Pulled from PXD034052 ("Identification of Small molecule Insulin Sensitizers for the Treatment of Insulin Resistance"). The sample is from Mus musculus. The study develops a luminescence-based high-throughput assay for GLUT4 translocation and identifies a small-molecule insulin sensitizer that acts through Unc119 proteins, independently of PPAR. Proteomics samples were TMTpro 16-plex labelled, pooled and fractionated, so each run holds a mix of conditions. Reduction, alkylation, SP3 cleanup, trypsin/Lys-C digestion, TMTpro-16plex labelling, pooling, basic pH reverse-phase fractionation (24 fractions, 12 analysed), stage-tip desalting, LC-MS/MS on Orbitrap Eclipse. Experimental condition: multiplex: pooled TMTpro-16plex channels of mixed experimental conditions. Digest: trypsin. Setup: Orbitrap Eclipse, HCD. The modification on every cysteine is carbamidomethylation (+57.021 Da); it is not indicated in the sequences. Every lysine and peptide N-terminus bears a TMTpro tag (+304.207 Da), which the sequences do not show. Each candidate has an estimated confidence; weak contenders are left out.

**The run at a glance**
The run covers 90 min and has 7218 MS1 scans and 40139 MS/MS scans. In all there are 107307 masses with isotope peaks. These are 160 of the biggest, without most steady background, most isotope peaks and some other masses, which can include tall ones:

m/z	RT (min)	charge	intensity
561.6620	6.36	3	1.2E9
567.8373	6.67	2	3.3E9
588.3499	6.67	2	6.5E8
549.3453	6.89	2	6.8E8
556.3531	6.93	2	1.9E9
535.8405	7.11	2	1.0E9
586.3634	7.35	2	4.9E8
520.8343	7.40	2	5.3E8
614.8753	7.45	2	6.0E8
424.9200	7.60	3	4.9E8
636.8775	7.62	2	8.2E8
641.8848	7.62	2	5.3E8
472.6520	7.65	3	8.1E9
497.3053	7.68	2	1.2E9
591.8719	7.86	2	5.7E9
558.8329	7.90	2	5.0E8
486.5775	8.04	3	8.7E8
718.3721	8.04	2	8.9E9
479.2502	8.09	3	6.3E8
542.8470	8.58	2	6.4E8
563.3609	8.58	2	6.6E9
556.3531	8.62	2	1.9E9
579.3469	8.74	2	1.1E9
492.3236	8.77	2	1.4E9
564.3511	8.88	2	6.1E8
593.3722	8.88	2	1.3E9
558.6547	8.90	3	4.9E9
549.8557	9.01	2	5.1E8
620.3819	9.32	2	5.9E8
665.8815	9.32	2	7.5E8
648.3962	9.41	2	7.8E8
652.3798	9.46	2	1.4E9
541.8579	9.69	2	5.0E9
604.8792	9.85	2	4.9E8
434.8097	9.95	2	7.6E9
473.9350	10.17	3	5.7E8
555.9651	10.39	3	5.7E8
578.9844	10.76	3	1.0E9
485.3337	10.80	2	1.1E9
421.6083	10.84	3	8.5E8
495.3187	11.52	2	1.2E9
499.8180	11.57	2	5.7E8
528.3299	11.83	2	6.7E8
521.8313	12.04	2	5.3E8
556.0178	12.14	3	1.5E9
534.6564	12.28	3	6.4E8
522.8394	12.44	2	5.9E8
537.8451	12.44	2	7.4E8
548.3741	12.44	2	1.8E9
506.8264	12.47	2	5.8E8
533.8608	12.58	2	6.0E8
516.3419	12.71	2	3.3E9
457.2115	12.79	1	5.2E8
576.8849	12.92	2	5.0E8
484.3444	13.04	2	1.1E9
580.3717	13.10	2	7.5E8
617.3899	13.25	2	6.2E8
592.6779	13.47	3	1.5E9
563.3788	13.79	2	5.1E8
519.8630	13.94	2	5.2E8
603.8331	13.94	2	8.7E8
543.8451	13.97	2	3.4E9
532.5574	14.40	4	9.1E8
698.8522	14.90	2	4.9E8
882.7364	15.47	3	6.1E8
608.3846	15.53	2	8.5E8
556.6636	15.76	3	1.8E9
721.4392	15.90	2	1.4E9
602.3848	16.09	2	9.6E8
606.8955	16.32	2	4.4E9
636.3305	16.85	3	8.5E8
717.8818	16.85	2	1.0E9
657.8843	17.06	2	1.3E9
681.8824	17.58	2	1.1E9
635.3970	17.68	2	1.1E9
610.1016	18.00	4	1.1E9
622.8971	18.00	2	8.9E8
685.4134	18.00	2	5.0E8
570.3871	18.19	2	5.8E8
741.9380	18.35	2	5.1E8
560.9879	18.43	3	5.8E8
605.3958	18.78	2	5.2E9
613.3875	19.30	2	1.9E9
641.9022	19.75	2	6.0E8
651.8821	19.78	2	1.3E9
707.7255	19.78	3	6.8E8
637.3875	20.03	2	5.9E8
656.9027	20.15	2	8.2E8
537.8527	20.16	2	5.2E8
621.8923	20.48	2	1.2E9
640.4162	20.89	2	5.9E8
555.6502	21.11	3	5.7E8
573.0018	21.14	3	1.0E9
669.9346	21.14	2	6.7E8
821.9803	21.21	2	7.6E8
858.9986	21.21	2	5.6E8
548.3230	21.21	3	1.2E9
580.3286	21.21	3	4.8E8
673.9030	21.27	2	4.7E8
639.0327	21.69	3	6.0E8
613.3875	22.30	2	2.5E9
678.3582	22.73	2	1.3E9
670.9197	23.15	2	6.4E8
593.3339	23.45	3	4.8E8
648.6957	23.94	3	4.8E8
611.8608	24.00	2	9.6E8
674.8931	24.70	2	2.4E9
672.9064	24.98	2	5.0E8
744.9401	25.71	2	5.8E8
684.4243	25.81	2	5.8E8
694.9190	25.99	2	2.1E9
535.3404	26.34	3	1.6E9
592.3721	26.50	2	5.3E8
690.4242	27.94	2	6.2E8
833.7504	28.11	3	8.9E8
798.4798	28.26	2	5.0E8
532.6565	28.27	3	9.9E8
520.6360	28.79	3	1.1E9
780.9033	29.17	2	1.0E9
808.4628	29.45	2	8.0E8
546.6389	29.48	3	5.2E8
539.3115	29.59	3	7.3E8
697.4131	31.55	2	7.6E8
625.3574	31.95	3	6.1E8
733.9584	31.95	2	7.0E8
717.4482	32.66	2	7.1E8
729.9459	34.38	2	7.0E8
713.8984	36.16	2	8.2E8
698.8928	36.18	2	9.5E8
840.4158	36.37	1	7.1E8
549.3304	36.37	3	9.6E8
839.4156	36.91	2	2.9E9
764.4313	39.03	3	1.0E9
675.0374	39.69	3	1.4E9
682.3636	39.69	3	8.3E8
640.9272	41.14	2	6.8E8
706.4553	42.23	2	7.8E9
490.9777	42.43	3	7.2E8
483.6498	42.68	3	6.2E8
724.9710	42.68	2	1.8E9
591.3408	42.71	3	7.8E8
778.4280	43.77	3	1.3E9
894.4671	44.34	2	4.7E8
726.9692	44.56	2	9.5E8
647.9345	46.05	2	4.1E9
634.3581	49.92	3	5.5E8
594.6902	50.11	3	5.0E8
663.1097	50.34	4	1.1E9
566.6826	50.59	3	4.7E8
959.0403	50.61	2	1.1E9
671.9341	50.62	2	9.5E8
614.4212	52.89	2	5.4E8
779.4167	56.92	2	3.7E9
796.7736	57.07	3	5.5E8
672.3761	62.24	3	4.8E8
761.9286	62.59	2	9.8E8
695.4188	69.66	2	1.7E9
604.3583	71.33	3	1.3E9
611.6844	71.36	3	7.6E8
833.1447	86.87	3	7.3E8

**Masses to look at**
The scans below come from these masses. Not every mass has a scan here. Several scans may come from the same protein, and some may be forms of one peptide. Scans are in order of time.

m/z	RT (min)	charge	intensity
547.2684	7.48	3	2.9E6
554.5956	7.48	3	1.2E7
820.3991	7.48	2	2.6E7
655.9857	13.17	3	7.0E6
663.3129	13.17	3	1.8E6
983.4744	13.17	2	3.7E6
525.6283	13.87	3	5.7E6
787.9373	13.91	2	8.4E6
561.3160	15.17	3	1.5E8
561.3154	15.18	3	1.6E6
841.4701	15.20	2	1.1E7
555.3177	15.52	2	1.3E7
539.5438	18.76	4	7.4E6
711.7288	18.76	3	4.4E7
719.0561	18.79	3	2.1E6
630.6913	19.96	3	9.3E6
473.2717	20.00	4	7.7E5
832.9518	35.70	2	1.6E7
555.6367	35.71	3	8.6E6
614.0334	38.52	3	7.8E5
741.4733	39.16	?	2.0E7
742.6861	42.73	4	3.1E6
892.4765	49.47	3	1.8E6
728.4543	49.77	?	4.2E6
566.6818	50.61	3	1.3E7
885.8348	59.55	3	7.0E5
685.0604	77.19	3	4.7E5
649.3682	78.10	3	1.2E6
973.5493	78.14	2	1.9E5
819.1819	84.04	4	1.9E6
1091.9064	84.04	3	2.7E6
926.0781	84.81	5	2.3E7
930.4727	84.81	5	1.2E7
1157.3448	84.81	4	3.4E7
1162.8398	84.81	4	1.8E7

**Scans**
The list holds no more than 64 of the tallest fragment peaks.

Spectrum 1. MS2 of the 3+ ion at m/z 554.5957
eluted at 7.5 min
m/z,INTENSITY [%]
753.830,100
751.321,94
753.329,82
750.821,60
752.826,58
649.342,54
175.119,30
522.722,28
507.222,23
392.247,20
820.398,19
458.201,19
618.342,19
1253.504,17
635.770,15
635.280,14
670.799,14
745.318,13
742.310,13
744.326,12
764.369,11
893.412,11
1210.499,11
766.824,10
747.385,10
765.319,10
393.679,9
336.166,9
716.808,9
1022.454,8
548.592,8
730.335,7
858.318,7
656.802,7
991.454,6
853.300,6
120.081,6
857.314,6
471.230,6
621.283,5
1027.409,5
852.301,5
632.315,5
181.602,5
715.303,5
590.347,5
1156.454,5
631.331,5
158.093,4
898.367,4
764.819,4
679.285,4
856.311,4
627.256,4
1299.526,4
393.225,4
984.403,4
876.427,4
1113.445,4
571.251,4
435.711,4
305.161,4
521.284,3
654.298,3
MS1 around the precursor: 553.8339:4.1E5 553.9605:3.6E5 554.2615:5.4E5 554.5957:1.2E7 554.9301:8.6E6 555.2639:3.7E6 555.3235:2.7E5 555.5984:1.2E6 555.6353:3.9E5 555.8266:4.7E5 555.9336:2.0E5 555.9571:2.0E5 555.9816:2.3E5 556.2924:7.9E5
Peptide candidates: not identified

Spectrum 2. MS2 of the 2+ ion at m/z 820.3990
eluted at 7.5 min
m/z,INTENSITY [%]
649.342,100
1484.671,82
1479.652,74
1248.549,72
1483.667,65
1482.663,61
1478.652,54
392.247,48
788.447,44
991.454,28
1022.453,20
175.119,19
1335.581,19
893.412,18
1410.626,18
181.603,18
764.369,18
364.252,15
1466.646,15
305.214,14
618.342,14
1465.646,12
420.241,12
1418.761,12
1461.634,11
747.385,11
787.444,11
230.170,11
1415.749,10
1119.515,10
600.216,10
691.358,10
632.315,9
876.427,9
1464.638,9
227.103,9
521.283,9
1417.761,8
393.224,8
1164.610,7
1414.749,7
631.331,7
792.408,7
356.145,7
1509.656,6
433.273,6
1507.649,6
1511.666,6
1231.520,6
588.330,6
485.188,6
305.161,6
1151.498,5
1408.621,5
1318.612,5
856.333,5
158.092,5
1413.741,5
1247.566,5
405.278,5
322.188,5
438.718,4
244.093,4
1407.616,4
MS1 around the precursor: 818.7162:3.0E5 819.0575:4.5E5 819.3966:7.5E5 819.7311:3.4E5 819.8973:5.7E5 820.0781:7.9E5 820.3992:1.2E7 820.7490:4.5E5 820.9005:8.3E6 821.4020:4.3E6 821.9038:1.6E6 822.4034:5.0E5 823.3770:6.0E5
Peptide candidates:
  SPEEEDQQAFR 99%
From: Nestin (Nes, Q6P5H2)
Explained peaks:
158.092  y1-17
175.119  y1
305.161  y2-17
305.214  tag ion
322.188  y2
356.145  internal-PEE
364.252  a1
392.247  b1
393.224  y3
485.188  internal-PEEE
521.283  y4
600.216  internal-PEEED
618.342  b3
632.315  y5-17
649.342  y5
747.385  b4
764.369  y6
876.427  b5
893.412  y7
991.454  b6
1022.453  y8
1119.515  b7
1151.498  y9
1231.520  y10-17
1247.566  b8
1248.549  y10
1318.612  b9

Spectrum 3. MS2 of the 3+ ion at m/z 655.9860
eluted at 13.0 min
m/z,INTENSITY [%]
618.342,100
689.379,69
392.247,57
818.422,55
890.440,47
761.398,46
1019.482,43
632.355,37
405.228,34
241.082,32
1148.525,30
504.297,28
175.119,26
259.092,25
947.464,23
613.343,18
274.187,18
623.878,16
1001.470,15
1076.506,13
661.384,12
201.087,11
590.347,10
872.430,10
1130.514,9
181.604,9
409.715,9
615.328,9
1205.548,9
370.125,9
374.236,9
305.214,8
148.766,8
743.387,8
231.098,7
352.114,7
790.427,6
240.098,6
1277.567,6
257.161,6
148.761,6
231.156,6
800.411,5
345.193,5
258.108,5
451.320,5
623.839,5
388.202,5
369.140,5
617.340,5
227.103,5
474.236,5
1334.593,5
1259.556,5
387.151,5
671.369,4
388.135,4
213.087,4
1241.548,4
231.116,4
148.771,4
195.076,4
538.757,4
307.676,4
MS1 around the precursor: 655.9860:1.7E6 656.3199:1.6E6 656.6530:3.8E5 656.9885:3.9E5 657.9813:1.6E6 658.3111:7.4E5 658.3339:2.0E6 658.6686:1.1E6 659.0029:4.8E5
Peptide candidates:
  SPEAEEEEEQVMVR 99%
From: Nestin (Nes, Q6P5H2)
Explained peaks:
175.119  y1
201.087  internal-EA
227.103  internal-PE
231.098  internal-EE-28
231.116  internal-VM
240.098  internal-EQ-18
241.082  internal-EE-18
257.161  y2-17
258.108  internal-EQ
259.092  internal-EE
274.187  y2
305.214  tag ion
369.140  internal-EEQ-18
370.125  internal-EEE-18
387.151  internal-EEQ
388.135  internal-EEE
388.202  y3-17
392.247  b1
405.228  y3
504.297  y4
590.347  a3
615.328  y5-17
618.342  b3
632.355  y5
661.384  a4
671.369  b4-18
689.379  b4
743.387  y6-18
761.398  y6
790.427  a5
800.411  b5-18
818.422  b5
872.430  y7-18
890.440  y7
947.464  b6
1001.470  y8-18
1019.482  y8
1076.506  b7
1130.514  y9-18
1148.525  y9
1205.548  b8
1259.556  y10-18
1277.567  y10
1334.593  b9

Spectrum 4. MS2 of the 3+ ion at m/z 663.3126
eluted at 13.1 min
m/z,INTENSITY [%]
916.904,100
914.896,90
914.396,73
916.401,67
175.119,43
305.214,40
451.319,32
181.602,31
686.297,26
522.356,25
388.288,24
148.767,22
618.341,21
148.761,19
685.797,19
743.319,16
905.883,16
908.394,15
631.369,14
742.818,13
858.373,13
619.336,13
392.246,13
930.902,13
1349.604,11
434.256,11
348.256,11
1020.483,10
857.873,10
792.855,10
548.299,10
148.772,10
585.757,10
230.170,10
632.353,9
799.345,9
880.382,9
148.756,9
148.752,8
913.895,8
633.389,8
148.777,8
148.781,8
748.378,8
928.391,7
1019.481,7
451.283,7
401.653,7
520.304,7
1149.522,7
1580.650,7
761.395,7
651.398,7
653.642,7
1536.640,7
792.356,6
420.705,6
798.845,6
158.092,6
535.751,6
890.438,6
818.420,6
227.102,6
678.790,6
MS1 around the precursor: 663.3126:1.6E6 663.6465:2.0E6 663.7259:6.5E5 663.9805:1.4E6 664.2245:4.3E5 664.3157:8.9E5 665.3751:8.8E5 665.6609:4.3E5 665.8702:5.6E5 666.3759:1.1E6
Peptide candidates:
  SPEAEEEEEQVMVR, carrying a sodium ion in place of a proton (+21.982 Da) at an undetermined site 40%
From: Nestin (Nes, Q6P5H2), if the peptide is right
Explained peaks:
158.092  y1-17
175.119  y1
305.214  tag ion
392.246  b1
585.757  y9^2
618.341  b3
632.353  y5
685.797  y11^2
686.297  y11^2 M+1
761.395  y6
798.845  y13^2
799.345  y13^2 M+1
818.420  b5
890.438  y7
1019.481  y8

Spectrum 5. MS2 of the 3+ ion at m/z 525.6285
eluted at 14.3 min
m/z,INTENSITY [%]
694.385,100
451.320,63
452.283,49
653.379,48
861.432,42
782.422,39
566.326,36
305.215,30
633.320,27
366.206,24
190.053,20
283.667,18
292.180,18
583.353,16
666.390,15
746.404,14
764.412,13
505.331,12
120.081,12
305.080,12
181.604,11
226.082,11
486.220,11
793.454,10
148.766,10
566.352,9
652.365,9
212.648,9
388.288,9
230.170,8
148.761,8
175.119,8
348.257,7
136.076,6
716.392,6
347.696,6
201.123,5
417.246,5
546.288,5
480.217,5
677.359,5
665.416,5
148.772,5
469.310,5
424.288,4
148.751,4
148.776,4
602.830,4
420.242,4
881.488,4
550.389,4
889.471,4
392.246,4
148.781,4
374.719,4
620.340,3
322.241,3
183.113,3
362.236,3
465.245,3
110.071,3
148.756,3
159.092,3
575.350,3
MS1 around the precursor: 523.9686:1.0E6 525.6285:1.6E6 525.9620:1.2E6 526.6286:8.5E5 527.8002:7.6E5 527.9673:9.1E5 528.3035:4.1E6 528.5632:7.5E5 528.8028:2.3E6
Peptide candidates:
  FNQVESDK 99%
From: Polypeptide N-acetylgalactosaminyltransferase 2 (Galnt2, Q6PB93)
Explained peaks:
120.081  imm. F
305.215  tag ion
424.288  a1
451.320  y1
452.283  b1
566.326  b2
566.352  y2
653.379  y3
666.390  a3
677.359  b3-17
694.385  b3
764.412  y4-18
782.422  y4
793.454  b4
881.488  y5

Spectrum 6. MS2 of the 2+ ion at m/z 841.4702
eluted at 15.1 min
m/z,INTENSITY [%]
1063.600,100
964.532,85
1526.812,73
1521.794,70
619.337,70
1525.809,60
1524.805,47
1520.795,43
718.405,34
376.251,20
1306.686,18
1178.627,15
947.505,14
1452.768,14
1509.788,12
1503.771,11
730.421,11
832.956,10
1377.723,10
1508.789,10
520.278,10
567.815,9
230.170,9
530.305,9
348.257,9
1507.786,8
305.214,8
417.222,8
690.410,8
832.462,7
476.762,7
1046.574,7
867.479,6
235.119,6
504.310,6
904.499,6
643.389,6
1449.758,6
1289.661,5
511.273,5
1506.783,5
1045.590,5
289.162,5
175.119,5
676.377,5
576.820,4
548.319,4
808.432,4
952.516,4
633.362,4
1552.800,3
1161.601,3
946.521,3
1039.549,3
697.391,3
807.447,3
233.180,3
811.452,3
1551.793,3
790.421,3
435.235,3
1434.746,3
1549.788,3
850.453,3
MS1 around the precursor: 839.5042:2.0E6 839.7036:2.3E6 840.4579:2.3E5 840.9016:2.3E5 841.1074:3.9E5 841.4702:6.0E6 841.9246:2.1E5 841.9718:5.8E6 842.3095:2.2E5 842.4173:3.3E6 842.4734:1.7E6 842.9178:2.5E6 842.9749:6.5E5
Peptide candidates:
  AQDVPHSLLQGGR 99%
From: Nestin (Nes, Q6P5H2)
Explained peaks:
175.119  y1
235.119  internal-PH
289.162  y3
305.214  tag ion
348.257  a1
376.251  b1
417.222  y4
435.235  internal-PHSL
476.762  b6^2
504.310  b2
511.273  b7-18^2
520.278  b7^2
530.305  y5
548.319  internal-PHSLL
567.815  b8-18^2
576.820  b8^2
619.337  b3
633.362  b9^2
643.389  y6
676.377  internal-PHSLLQ
690.410  a4
697.391  b10^2
718.405  b4
730.421  y7
832.462  precursor-18^2
832.956  precursor-17^2
850.453  y8-17
867.479  y8
946.521  y9-18
947.505  y9-17
952.516  b6
964.532  y9
1039.549  b7
1045.590  y10-18
1046.574  y10-17
1063.600  y10
1161.601  y11-17
1178.627  y11
1289.661  y12-17
1306.686  y12

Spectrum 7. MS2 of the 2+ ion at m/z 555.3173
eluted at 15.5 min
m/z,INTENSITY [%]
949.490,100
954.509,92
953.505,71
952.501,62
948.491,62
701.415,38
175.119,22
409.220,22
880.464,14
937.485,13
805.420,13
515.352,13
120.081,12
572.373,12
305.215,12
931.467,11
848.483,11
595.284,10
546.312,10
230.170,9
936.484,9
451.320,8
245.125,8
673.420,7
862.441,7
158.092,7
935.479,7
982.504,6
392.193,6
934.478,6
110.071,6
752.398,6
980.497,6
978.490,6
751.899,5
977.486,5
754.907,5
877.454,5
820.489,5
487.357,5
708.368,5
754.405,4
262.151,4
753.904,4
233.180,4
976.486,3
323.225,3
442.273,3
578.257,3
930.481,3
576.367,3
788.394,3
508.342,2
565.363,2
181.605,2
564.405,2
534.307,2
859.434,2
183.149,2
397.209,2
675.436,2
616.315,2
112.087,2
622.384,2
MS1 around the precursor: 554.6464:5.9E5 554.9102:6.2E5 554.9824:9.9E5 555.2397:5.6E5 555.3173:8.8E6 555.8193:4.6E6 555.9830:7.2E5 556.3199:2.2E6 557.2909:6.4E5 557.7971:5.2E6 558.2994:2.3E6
Peptide candidates:
  PIGEFSR 99%
From: High affinity cationic amino acid transporter 1 (Slc7a1, Q09143)
Explained peaks:
112.087  imm. R-17
120.081  imm. F
158.092  y1-17
175.119  y1
245.125  y2-17
262.151  y2
305.215  tag ion
392.193  y3-17
409.220  y3
487.357  a2
515.352  b2
546.312  precursor-18^2
572.373  b3
578.257  y5-17
595.284  y5
673.420  a4
701.415  b4
708.368  y6
820.489  a5
848.483  b5

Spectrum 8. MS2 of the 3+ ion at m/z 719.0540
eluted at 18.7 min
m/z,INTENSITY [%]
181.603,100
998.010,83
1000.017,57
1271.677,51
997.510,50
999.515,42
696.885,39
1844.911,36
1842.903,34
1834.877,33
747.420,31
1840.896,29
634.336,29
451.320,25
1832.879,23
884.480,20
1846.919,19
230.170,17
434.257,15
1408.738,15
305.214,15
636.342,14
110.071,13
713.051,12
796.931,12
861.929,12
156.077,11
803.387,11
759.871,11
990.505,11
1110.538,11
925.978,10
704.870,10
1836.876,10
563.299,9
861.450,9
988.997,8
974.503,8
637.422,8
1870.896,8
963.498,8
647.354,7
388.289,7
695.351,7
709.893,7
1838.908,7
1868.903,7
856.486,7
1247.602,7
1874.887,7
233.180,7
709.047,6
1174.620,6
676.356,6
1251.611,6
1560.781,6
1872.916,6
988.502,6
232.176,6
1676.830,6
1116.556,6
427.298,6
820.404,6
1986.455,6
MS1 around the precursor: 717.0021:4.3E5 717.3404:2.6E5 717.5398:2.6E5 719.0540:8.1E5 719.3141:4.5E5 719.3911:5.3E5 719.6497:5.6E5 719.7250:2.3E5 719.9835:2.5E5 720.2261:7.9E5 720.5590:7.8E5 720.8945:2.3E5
Peptide candidates:
  EEAIHPSLGEESVK + a sodium ion in place of a proton (+21.982 Da) (site open) 90%
From: Nestin (Nes, Q6P5H2)
Explained peaks:
110.071  imm. H
305.214  tag ion
434.257  b1
451.320  y1
563.299  b2
634.336  b3
636.342  y9^2
637.422  y3
695.351  b10^2
704.870  y10^2
713.051  precursor-18^3
747.420  b4
759.871  b11^2
796.931  y12^2
803.387  b12^2
856.486  a5
861.450  y13^2
884.480  b5
974.503  y6
1174.620  y8
1271.677  y9
1408.738  y10

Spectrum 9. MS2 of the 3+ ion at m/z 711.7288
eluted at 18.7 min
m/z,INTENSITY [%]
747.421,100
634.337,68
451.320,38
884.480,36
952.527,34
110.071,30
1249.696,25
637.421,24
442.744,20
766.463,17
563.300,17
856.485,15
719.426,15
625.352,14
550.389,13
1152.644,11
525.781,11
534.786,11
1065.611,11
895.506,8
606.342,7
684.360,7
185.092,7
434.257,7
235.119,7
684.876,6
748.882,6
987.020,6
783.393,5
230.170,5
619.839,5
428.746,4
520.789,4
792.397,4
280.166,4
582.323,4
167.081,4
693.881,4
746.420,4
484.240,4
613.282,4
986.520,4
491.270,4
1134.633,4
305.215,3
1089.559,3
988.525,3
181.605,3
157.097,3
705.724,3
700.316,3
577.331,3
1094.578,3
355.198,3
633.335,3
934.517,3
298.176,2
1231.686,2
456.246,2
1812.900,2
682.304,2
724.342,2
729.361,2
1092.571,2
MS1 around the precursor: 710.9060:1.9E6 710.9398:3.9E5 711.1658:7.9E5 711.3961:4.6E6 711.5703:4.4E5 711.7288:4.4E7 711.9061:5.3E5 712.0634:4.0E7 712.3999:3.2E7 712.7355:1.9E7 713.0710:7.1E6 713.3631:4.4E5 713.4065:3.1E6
Relative to scan 8, the neutral mass is about 21.98 Da lighter. The peaks in common include that scan's b1, b2, b3, b4, b5, y1 and y3. Moved by the same mass, divided by the ion's charge: scan 8's b10^2 to 684.360, b11^2 to 748.882, b12^2 to 792.397, y6 to 952.527, y8 to 1152.644.
Peptide candidates:
  EEAIHPSLGEESVK 99%
From: Nestin (Nes, Q6P5H2)
Explained peaks:
110.071  imm. H
157.097  internal-PS-28
167.081  internal-PS-18
185.092  internal-PS
235.119  internal-HP
280.166  internal-PSL-18
298.176  internal-PSL
305.215  tag ion
355.198  internal-PSLG
434.257  b1
442.744  b5^2
451.320  y1
484.240  internal-PSLGE
491.270  b6^2
525.781  b7-18^2
534.786  b7^2
550.389  y2
563.300  b2
582.323  b8-18^2
606.342  a3
613.282  internal-PSLGEE
619.839  b9^2
625.352  y9^2
634.337  b3
637.421  y3
684.360  b10^2
684.876  y10-18^2
693.881  y10^2
705.724  precursor-18^3
719.426  a4
747.421  b4
748.882  b11^2
766.463  y4
783.393  b12-18^2
792.397  b12^2
856.485  a5
884.480  b5
895.506  y5
934.517  y6-18
952.527  y6
1065.611  y7
1134.633  y8-18
1152.644  y8
1231.686  y9-18
1249.696  y9

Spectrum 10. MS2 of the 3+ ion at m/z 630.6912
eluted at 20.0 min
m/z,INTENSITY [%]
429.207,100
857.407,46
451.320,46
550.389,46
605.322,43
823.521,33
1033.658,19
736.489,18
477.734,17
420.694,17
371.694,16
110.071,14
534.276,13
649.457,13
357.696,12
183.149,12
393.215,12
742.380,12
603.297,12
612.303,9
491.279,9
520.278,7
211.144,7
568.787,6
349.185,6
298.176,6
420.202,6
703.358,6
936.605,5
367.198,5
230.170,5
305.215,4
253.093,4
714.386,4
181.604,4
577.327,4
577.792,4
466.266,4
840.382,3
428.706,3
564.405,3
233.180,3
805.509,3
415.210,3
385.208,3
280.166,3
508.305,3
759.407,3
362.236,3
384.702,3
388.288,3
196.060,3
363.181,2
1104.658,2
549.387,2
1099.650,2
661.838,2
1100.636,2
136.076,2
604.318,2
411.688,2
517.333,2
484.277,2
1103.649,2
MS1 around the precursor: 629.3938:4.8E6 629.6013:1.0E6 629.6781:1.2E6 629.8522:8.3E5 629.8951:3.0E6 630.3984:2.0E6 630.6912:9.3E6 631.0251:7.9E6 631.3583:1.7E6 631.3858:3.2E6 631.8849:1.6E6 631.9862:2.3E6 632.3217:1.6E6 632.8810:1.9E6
Peptide candidates:
  GENHDPLSSVVK 99%
From: Nestin (Nes, Q6P5H2)
Explained peaks:
110.071  imm. H
183.149  internal-PL-28
211.144  internal-PL
253.093  internal-HD
280.166  internal-PLS-18
298.176  internal-PLS
305.215  tag ion
362.236  b1
363.181  b4-17^2
371.694  b4^2
385.208  internal-PLSS
420.202  b5-18^2
420.694  b5-17^2
429.207  b5^2
451.320  y1
477.734  b6^2
484.277  internal-PLSSV
491.279  b2
517.333  y7^2
534.276  b7^2
550.389  y2
568.787  b8-18^2
577.327  a3
577.792  b8^2
605.322  b3
612.303  b9-18^2
649.457  y3
661.838  b10-18^2
714.386  a4
736.489  y4
742.380  b4
805.509  y5-18
823.521  y5
840.382  b5-17
857.407  b5
936.605  y6
1033.658  y7

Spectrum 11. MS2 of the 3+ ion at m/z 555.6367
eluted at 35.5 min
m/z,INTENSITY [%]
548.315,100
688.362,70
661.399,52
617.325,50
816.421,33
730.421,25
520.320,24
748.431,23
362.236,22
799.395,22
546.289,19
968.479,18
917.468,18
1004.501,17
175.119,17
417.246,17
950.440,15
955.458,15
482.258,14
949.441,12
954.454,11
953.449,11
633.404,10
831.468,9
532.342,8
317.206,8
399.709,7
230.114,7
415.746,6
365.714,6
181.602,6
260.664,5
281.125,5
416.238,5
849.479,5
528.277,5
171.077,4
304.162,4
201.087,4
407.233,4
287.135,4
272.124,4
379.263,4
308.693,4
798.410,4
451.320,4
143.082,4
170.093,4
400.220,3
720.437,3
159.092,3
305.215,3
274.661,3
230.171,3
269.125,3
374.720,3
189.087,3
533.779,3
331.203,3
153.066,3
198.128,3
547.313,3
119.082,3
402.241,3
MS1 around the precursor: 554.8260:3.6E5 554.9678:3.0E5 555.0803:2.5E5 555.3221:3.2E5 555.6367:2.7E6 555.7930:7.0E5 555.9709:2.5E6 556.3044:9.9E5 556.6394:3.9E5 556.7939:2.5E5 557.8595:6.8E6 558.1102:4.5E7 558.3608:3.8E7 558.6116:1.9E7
Peptide candidates:
  GWLSTQAAELER 99%
From: Nestin (Nes, Q6P5H2)
Explained peaks:
143.082  internal-AA
159.092  imm. W
171.077  internal-ST-18
175.119  y1
189.087  internal-ST
201.087  internal-AE
230.114  internal-TQ
272.124  internal-AAE
287.135  y2-17
304.162  y2
305.215  tag ion
362.236  b1
399.709  y7-18^2
400.220  y3-17
417.246  y3
520.320  a2
528.277  y4-18
546.289  y4
548.315  b2
617.325  y5
633.404  a3
661.399  b3
688.362  y6
720.437  a4
730.421  b4-18
748.431  b4
798.410  y7-18
799.395  y7-17
816.421  y7
831.468  b5-18
849.479  b5
917.468  y8
1004.501  y9

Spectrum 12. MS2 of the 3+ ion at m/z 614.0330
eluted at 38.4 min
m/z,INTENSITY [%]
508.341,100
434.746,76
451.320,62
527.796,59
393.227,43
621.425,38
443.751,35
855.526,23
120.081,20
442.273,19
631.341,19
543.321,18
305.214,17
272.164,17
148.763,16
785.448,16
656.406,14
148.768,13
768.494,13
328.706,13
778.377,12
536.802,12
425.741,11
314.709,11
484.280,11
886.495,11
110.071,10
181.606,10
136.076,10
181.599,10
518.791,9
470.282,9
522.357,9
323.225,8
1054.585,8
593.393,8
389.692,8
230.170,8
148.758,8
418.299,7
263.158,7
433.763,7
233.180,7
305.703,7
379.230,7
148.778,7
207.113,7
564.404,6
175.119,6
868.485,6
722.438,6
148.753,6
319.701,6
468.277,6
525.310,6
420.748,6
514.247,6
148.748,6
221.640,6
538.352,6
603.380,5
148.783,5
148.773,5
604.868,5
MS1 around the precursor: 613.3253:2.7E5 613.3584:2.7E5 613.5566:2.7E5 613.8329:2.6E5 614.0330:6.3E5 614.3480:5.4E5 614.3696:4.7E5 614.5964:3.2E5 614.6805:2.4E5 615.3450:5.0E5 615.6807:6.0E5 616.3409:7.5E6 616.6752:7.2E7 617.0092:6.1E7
Peptide candidates:
  HTLETVSFLGK 99%
From: Nestin (Nes, Q6P5H2)
Explained peaks:
110.071  imm. H
120.081  imm. F
221.640  b1^2
263.158  b2-18^2
272.164  b2^2
305.214  tag ion
319.701  b3-18^2
328.706  b3^2
393.227  b4^2
434.746  b5-18^2
442.273  b1
443.751  b5^2
451.320  y1
484.280  b6-18^2
508.341  y2
525.310  b2-18
527.796  b7-18^2
536.802  b7^2
543.321  b2
621.425  y3
656.406  b3
768.494  y4
785.448  b4
855.526  y5
868.485  b5-18
886.495  b5
1054.585  b7-18

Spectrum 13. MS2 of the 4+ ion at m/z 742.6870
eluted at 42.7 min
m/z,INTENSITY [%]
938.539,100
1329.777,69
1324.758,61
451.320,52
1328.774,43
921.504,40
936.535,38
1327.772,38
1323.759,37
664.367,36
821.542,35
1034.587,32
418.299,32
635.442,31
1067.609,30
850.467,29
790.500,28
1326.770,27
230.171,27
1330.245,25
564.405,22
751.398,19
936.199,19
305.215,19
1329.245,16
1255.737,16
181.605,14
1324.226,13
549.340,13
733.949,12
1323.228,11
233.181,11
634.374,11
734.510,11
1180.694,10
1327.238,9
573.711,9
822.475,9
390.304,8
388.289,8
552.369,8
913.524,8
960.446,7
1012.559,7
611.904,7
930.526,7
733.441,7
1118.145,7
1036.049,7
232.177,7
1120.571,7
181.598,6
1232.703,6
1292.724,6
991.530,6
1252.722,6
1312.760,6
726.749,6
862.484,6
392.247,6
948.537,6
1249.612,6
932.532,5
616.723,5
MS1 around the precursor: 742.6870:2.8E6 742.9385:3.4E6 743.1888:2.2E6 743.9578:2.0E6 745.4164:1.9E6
Peptide candidates:
  SLEVEEEEQRIVKPLEK 90%
From: Nestin (Nes, Q6P5H2)
Explained peaks:
305.215  tag ion
392.247  b1
451.320  y1
573.711  y9^3
611.904  y5^2
616.723  y10^3
634.374  b3
726.749  b13^3
733.441  b4
790.500  y4
862.484  b5
991.530  b6
1118.145  y13^2
1120.571  b7
1249.612  b8

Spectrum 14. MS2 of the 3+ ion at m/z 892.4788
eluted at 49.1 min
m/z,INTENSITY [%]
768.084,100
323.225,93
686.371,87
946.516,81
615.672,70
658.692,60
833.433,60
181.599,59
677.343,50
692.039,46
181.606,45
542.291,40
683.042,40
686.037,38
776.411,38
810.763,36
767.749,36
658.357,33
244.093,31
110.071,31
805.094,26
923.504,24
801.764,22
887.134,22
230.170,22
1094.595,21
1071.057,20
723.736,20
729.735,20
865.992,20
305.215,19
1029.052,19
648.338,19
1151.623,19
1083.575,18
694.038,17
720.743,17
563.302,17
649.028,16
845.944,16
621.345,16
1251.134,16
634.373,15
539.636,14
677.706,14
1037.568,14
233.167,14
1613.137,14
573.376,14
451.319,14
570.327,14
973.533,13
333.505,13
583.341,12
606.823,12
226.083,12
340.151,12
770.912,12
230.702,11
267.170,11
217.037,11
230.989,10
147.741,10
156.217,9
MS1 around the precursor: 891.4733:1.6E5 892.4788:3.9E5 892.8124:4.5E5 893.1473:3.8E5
Peptide candidates: no peptide assigned

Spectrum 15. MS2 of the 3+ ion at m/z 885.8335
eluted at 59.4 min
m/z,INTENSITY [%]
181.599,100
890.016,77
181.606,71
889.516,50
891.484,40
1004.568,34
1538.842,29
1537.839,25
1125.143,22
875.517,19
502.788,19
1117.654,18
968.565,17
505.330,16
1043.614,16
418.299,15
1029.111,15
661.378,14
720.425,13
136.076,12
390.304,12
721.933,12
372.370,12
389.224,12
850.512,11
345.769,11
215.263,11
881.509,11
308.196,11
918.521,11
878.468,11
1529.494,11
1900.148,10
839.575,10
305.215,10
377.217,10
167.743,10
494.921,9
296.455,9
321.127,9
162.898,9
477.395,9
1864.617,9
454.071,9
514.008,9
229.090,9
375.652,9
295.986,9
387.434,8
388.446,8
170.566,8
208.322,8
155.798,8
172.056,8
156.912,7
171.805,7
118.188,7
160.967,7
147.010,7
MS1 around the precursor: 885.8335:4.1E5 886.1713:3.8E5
Peptide candidates:
  ISSQGNLIPARPAPAPPLYSSLT via the M+1 peak 90%
From: Disintegrin and metalloproteinase domain-containing protein 9 (Adam9, Q61072)
Explained peaks:
136.076  imm. Y
305.215  tag ion
308.196  internal-PPL
390.304  a1
418.299  b1
505.330  b2
720.425  b4
889.516  b15^2
890.016  b15^2 M+1
891.484  b6
1004.568  b7
1117.654  b8
1537.839  y15
1538.842  y15 M+1

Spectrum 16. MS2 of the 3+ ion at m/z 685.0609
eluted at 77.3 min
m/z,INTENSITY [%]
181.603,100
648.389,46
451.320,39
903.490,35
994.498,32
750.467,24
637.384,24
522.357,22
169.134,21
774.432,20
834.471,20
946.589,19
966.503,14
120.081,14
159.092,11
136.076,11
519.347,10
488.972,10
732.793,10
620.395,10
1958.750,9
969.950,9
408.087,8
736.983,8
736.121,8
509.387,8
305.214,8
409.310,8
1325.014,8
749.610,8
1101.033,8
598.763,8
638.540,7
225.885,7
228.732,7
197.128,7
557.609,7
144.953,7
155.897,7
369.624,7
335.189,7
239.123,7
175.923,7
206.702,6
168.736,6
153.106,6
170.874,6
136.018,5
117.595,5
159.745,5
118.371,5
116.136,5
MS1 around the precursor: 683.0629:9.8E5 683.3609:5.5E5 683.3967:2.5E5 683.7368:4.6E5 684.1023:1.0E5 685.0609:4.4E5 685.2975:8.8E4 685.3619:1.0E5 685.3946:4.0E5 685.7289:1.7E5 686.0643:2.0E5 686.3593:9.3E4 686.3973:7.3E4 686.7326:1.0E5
Peptide candidates:
  TLEWCLPVIDAK 99%
From: Coatomer subunit delta (Arcn1, Q5XJY5)
Explained peaks:
159.092  imm. W
305.214  tag ion
451.320  y1
519.347  b2
522.357  y2
620.395  a3
637.384  y3
648.389  b3
750.467  y4
834.471  b4
946.589  y6
966.503  a5
994.498  b5

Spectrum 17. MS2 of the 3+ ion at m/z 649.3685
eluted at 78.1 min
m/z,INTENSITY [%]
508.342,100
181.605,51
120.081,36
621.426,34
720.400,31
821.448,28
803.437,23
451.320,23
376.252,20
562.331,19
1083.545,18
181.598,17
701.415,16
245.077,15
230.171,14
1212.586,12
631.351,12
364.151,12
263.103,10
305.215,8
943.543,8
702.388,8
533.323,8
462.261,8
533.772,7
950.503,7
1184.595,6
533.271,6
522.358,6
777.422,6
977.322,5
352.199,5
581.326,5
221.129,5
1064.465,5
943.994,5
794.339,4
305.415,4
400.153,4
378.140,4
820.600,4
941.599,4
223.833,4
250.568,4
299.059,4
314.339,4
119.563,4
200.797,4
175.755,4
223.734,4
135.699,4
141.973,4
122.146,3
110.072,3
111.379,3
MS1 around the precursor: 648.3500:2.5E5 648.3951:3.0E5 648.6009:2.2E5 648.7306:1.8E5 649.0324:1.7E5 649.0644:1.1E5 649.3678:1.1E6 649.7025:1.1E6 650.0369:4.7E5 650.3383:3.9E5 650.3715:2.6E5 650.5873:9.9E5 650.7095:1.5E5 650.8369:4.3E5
Peptide candidates:
  AWSATFDELIGK 99%
From: High affinity cationic amino acid transporter 1 (Slc7a1, Q09143)
Explained peaks:
120.081  imm. F
245.077  internal-DE
263.103  internal-FD
305.215  tag ion
364.151  internal-TFD
376.252  b1
451.320  y1
462.261  y10^3
508.342  y2
562.331  b2
621.426  y3
631.351  b3-18
702.388  b4-18
720.400  b4
803.437  b5-18
821.448  b5
950.503  b6-18
1083.545  b7
1184.595  a8
1212.586  b8

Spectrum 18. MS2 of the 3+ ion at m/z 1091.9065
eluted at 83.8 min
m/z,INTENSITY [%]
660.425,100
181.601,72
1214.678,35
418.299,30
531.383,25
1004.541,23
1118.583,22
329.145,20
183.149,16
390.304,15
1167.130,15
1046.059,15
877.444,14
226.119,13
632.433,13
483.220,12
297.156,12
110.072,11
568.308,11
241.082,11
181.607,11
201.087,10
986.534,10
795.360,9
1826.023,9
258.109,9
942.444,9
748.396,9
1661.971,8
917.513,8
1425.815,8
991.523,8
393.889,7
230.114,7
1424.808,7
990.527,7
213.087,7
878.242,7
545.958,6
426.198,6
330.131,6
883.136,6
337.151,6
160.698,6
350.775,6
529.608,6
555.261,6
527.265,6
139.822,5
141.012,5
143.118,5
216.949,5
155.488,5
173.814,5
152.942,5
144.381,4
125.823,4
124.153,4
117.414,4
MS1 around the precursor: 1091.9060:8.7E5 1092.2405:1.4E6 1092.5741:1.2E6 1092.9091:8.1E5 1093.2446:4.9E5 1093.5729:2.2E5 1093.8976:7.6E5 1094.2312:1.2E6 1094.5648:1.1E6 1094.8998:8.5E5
Peptide candidates:
  LLEPCSPIPILTDAHELQPQAEGIQEA 90%
From: Nestin (Nes, Q6P5H2)
Explained peaks:
110.072  imm. H
201.087  y2-18
226.119  internal-QP
230.114  internal-QE-28
258.109  internal-QE
297.156  internal-PQA
329.145  y3-18
330.131  y3-17
390.304  a1
418.299  b1
426.198  internal-PQAE
483.220  internal-PQAEG
531.383  b2
555.261  internal-PCSPI
632.433  a3
660.425  b3
917.513  b5
986.534  b6-18
1004.541  b6
1046.059  b16^2
1214.678  b8
1424.808  b10
1425.815  b10 M+1

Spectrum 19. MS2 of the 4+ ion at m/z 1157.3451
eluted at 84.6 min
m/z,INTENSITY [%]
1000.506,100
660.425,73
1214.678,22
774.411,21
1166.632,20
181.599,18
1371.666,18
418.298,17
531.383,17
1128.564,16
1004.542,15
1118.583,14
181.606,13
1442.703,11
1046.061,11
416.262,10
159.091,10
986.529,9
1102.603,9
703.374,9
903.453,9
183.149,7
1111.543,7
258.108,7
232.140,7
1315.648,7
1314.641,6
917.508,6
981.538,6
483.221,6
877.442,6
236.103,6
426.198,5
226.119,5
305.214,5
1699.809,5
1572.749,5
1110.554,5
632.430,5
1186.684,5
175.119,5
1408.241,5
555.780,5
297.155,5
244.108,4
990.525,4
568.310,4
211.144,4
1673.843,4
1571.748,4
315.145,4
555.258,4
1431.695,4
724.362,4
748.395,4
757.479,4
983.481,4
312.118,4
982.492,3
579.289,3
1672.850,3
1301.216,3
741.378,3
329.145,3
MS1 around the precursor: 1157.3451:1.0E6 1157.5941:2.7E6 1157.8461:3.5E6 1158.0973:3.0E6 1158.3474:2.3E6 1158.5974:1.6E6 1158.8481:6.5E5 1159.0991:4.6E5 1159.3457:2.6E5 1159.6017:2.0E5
Compared with scan 18, this peptide measures about 1352.65 Da heavier. Recurring here: scan 18's b1, b2, b3, b5, b6, b8 and b16^2.
Peptide candidates:
  LLEPCSPIPILTDAHELQPQAEGIQEAGWQPEAGTEALGR 99%
From: Nestin (Nes, Q6P5H2)
Explained peaks:
159.091  imm. W
175.119  y1
183.149  internal-PI-28
211.144  internal-PI
226.119  internal-QP
232.140  y2
244.108  internal-GW
258.108  internal-QE
297.155  internal-PQA
305.214  tag ion
315.145  internal-WQ
329.145  internal-QAE
416.262  y4
418.298  b1
426.198  internal-PQAE
483.221  internal-PQAEG
531.383  b2
555.258  internal-PCSPI
555.780  y11-18^2
632.430  a3
660.425  b3
703.374  y7
757.479  b4
774.411  y8
903.453  y9
917.508  b5
981.538  b15^2
982.492  y10-18
983.481  y10-17
986.529  b6-18
1000.506  y10
1004.542  b6
1046.061  b16^2
1102.603  b17^2
1110.554  y11-18
1111.543  y11-17
1128.564  y11
1166.632  b18^2
1186.684  a8
1214.678  b8
1314.641  y12
1315.648  y12 M+1
1371.666  y13
1442.703  y14
1571.748  y15
1572.749  y15 M+1
1699.809  y16

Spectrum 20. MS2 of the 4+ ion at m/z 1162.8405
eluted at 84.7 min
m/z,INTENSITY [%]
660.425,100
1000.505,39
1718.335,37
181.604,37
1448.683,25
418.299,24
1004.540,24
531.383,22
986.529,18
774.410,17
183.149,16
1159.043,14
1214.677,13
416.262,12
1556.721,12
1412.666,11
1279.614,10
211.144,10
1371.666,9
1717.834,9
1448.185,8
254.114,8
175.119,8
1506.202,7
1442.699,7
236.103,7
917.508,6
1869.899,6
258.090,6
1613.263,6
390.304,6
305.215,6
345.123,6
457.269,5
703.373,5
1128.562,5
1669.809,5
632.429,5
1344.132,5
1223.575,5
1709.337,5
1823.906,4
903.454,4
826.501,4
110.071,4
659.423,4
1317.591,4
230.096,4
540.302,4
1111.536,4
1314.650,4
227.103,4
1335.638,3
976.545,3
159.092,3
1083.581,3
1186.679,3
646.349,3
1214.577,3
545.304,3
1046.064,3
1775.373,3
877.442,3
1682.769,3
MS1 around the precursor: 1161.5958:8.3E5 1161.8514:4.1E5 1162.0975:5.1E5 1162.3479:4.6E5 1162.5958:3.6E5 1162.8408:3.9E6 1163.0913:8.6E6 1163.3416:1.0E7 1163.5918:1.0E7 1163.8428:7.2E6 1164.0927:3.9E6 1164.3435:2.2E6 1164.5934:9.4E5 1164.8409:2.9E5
Compared with scan 19, the neutral mass is about 21.98 Da heavier. Shared peaks include scan 19's y7, y8, y9, y10, y11, y12, y13 and y14.
Peptide candidates:
  LLEPCSPIPILTDAHELQPQAEGIQEAGWQPEAGTEALGR + a sodium ion in place of a proton (+21.982 Da) (site open) 90%
From: Nestin (Nes, Q6P5H2)
Explained peaks:
110.071  imm. H
159.092  imm. W
175.119  y1
183.149  internal-PI-28
211.144  internal-PI
227.103  internal-EP
230.096  internal-PC-28
258.090  internal-PC
305.215  tag ion
345.123  internal-PCS
390.304  a1
416.262  y4
418.299  b1
531.383  b2
540.302  internal-PILTD
545.304  y5
632.429  a3
646.349  y6
660.425  b3
703.373  y7
774.410  y8
903.454  y9
917.508  b5
976.545  a6
986.529  b6-18
1000.505  y10
1004.540  b6
1046.064  b16^2
1083.581  b7-18
1111.536  y11-17
1128.562  y11
1159.043  y22^2
1186.679  a8
1214.677  b8
1279.614  y24^2
1314.650  y12
1344.132  y25^2
1371.666  y13
1412.666  y26^2
1442.699  y14
1448.185  y27^2
1448.683  y27^2 M+1
1682.769  y16-17
1717.834  y32^2
1869.899  y18

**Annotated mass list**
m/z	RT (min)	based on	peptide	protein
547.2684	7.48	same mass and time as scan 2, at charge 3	SPEEEDQQAFR	Nes
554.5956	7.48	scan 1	not assigned	-
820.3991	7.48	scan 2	SPEEEDQQAFR	Nes
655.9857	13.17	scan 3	SPEAEEEEEQVMVR	Nes
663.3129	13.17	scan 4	SPEAEEEEEQVMVR with a sodium ion in place of a proton (+21.982 Da) (unlocalised) (only a guess)	Nes, if the peptide is right
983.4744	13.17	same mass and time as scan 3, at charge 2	SPEAEEEEEQVMVR	Nes
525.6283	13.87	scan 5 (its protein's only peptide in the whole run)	FNQVESDK	Galnt2 (rests on one peptide)
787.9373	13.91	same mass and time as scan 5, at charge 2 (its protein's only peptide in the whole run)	FNQVESDK	Galnt2 (rests on one peptide)
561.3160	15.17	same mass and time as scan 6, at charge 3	AQDVPHSLLQGGR	Nes
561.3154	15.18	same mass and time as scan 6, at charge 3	AQDVPHSLLQGGR	Nes
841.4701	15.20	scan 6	AQDVPHSLLQGGR	Nes
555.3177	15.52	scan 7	PIGEFSR	Slc7a1
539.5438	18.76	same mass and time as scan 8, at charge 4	EEAIHPSLGEESVK and a sodium ion in place of a proton (+21.982 Da), position not fixed by the fragments	Nes
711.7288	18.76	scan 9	EEAIHPSLGEESVK	Nes
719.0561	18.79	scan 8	EEAIHPSLGEESVK with a sodium ion in place of a proton (+21.982 Da) (unlocalised)	Nes
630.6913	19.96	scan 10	GENHDPLSSVVK	Nes
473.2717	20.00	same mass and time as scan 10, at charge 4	GENHDPLSSVVK	Nes
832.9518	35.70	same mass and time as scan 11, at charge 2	GWLSTQAAELER	Nes
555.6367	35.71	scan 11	GWLSTQAAELER	Nes
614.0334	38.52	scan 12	HTLETVSFLGK	Nes
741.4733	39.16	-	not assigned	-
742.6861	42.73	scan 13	SLEVEEEEQRIVKPLEK	Nes
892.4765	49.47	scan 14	not assigned	-
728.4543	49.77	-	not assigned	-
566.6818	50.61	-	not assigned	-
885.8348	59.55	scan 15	ISSQGNLIPARPAPAPPLYSSLT via the M+1 peak	Adam9
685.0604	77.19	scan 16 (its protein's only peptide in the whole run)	TLEWCLPVIDAK	Arcn1 (rests on one peptide)
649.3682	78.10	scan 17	AWSATFDELIGK	Slc7a1
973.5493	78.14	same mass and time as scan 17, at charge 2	AWSATFDELIGK	Slc7a1
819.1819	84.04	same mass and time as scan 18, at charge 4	LLEPCSPIPILTDAHELQPQAEGIQEA	Nes
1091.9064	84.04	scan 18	LLEPCSPIPILTDAHELQPQAEGIQEA	Nes
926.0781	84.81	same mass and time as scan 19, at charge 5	LLEPCSPIPILTDAHELQPQAEGIQEAGWQPEAGTEALGR	Nes
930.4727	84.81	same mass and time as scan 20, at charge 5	LLEPCSPIPILTDAHELQPQAEGIQEAGWQPEAGTEALGR and a sodium ion in place of a proton (+21.982 Da), position not fixed by the fragments	Nes
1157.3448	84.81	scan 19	LLEPCSPIPILTDAHELQPQAEGIQEAGWQPEAGTEALGR	Nes
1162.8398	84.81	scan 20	LLEPCSPIPILTDAHELQPQAEGIQEAGWQPEAGTEALGR with a sodium ion in place of a proton (+21.982 Da); the site is not settled	Nes

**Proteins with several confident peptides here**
- Scans 2, 3, 6, 8, 9, 10, 11, 12, 13, 18, 19 and 20: 10 peptides of Nestin (Nes, Q6P5H2). These scans cover residues 124-135, 407-419, 626-636, 731-741, 862-878, 963-976, 980-991, 1374-1387 and 1476-1515 of its 1864 residues. Scan 4 may belong here too.
- Scans 7 and 17: 2 peptides of High affinity cationic amino acid transporter 1 (Slc7a1, Q09143). These scans cover residues 131-149 of its 622 residues.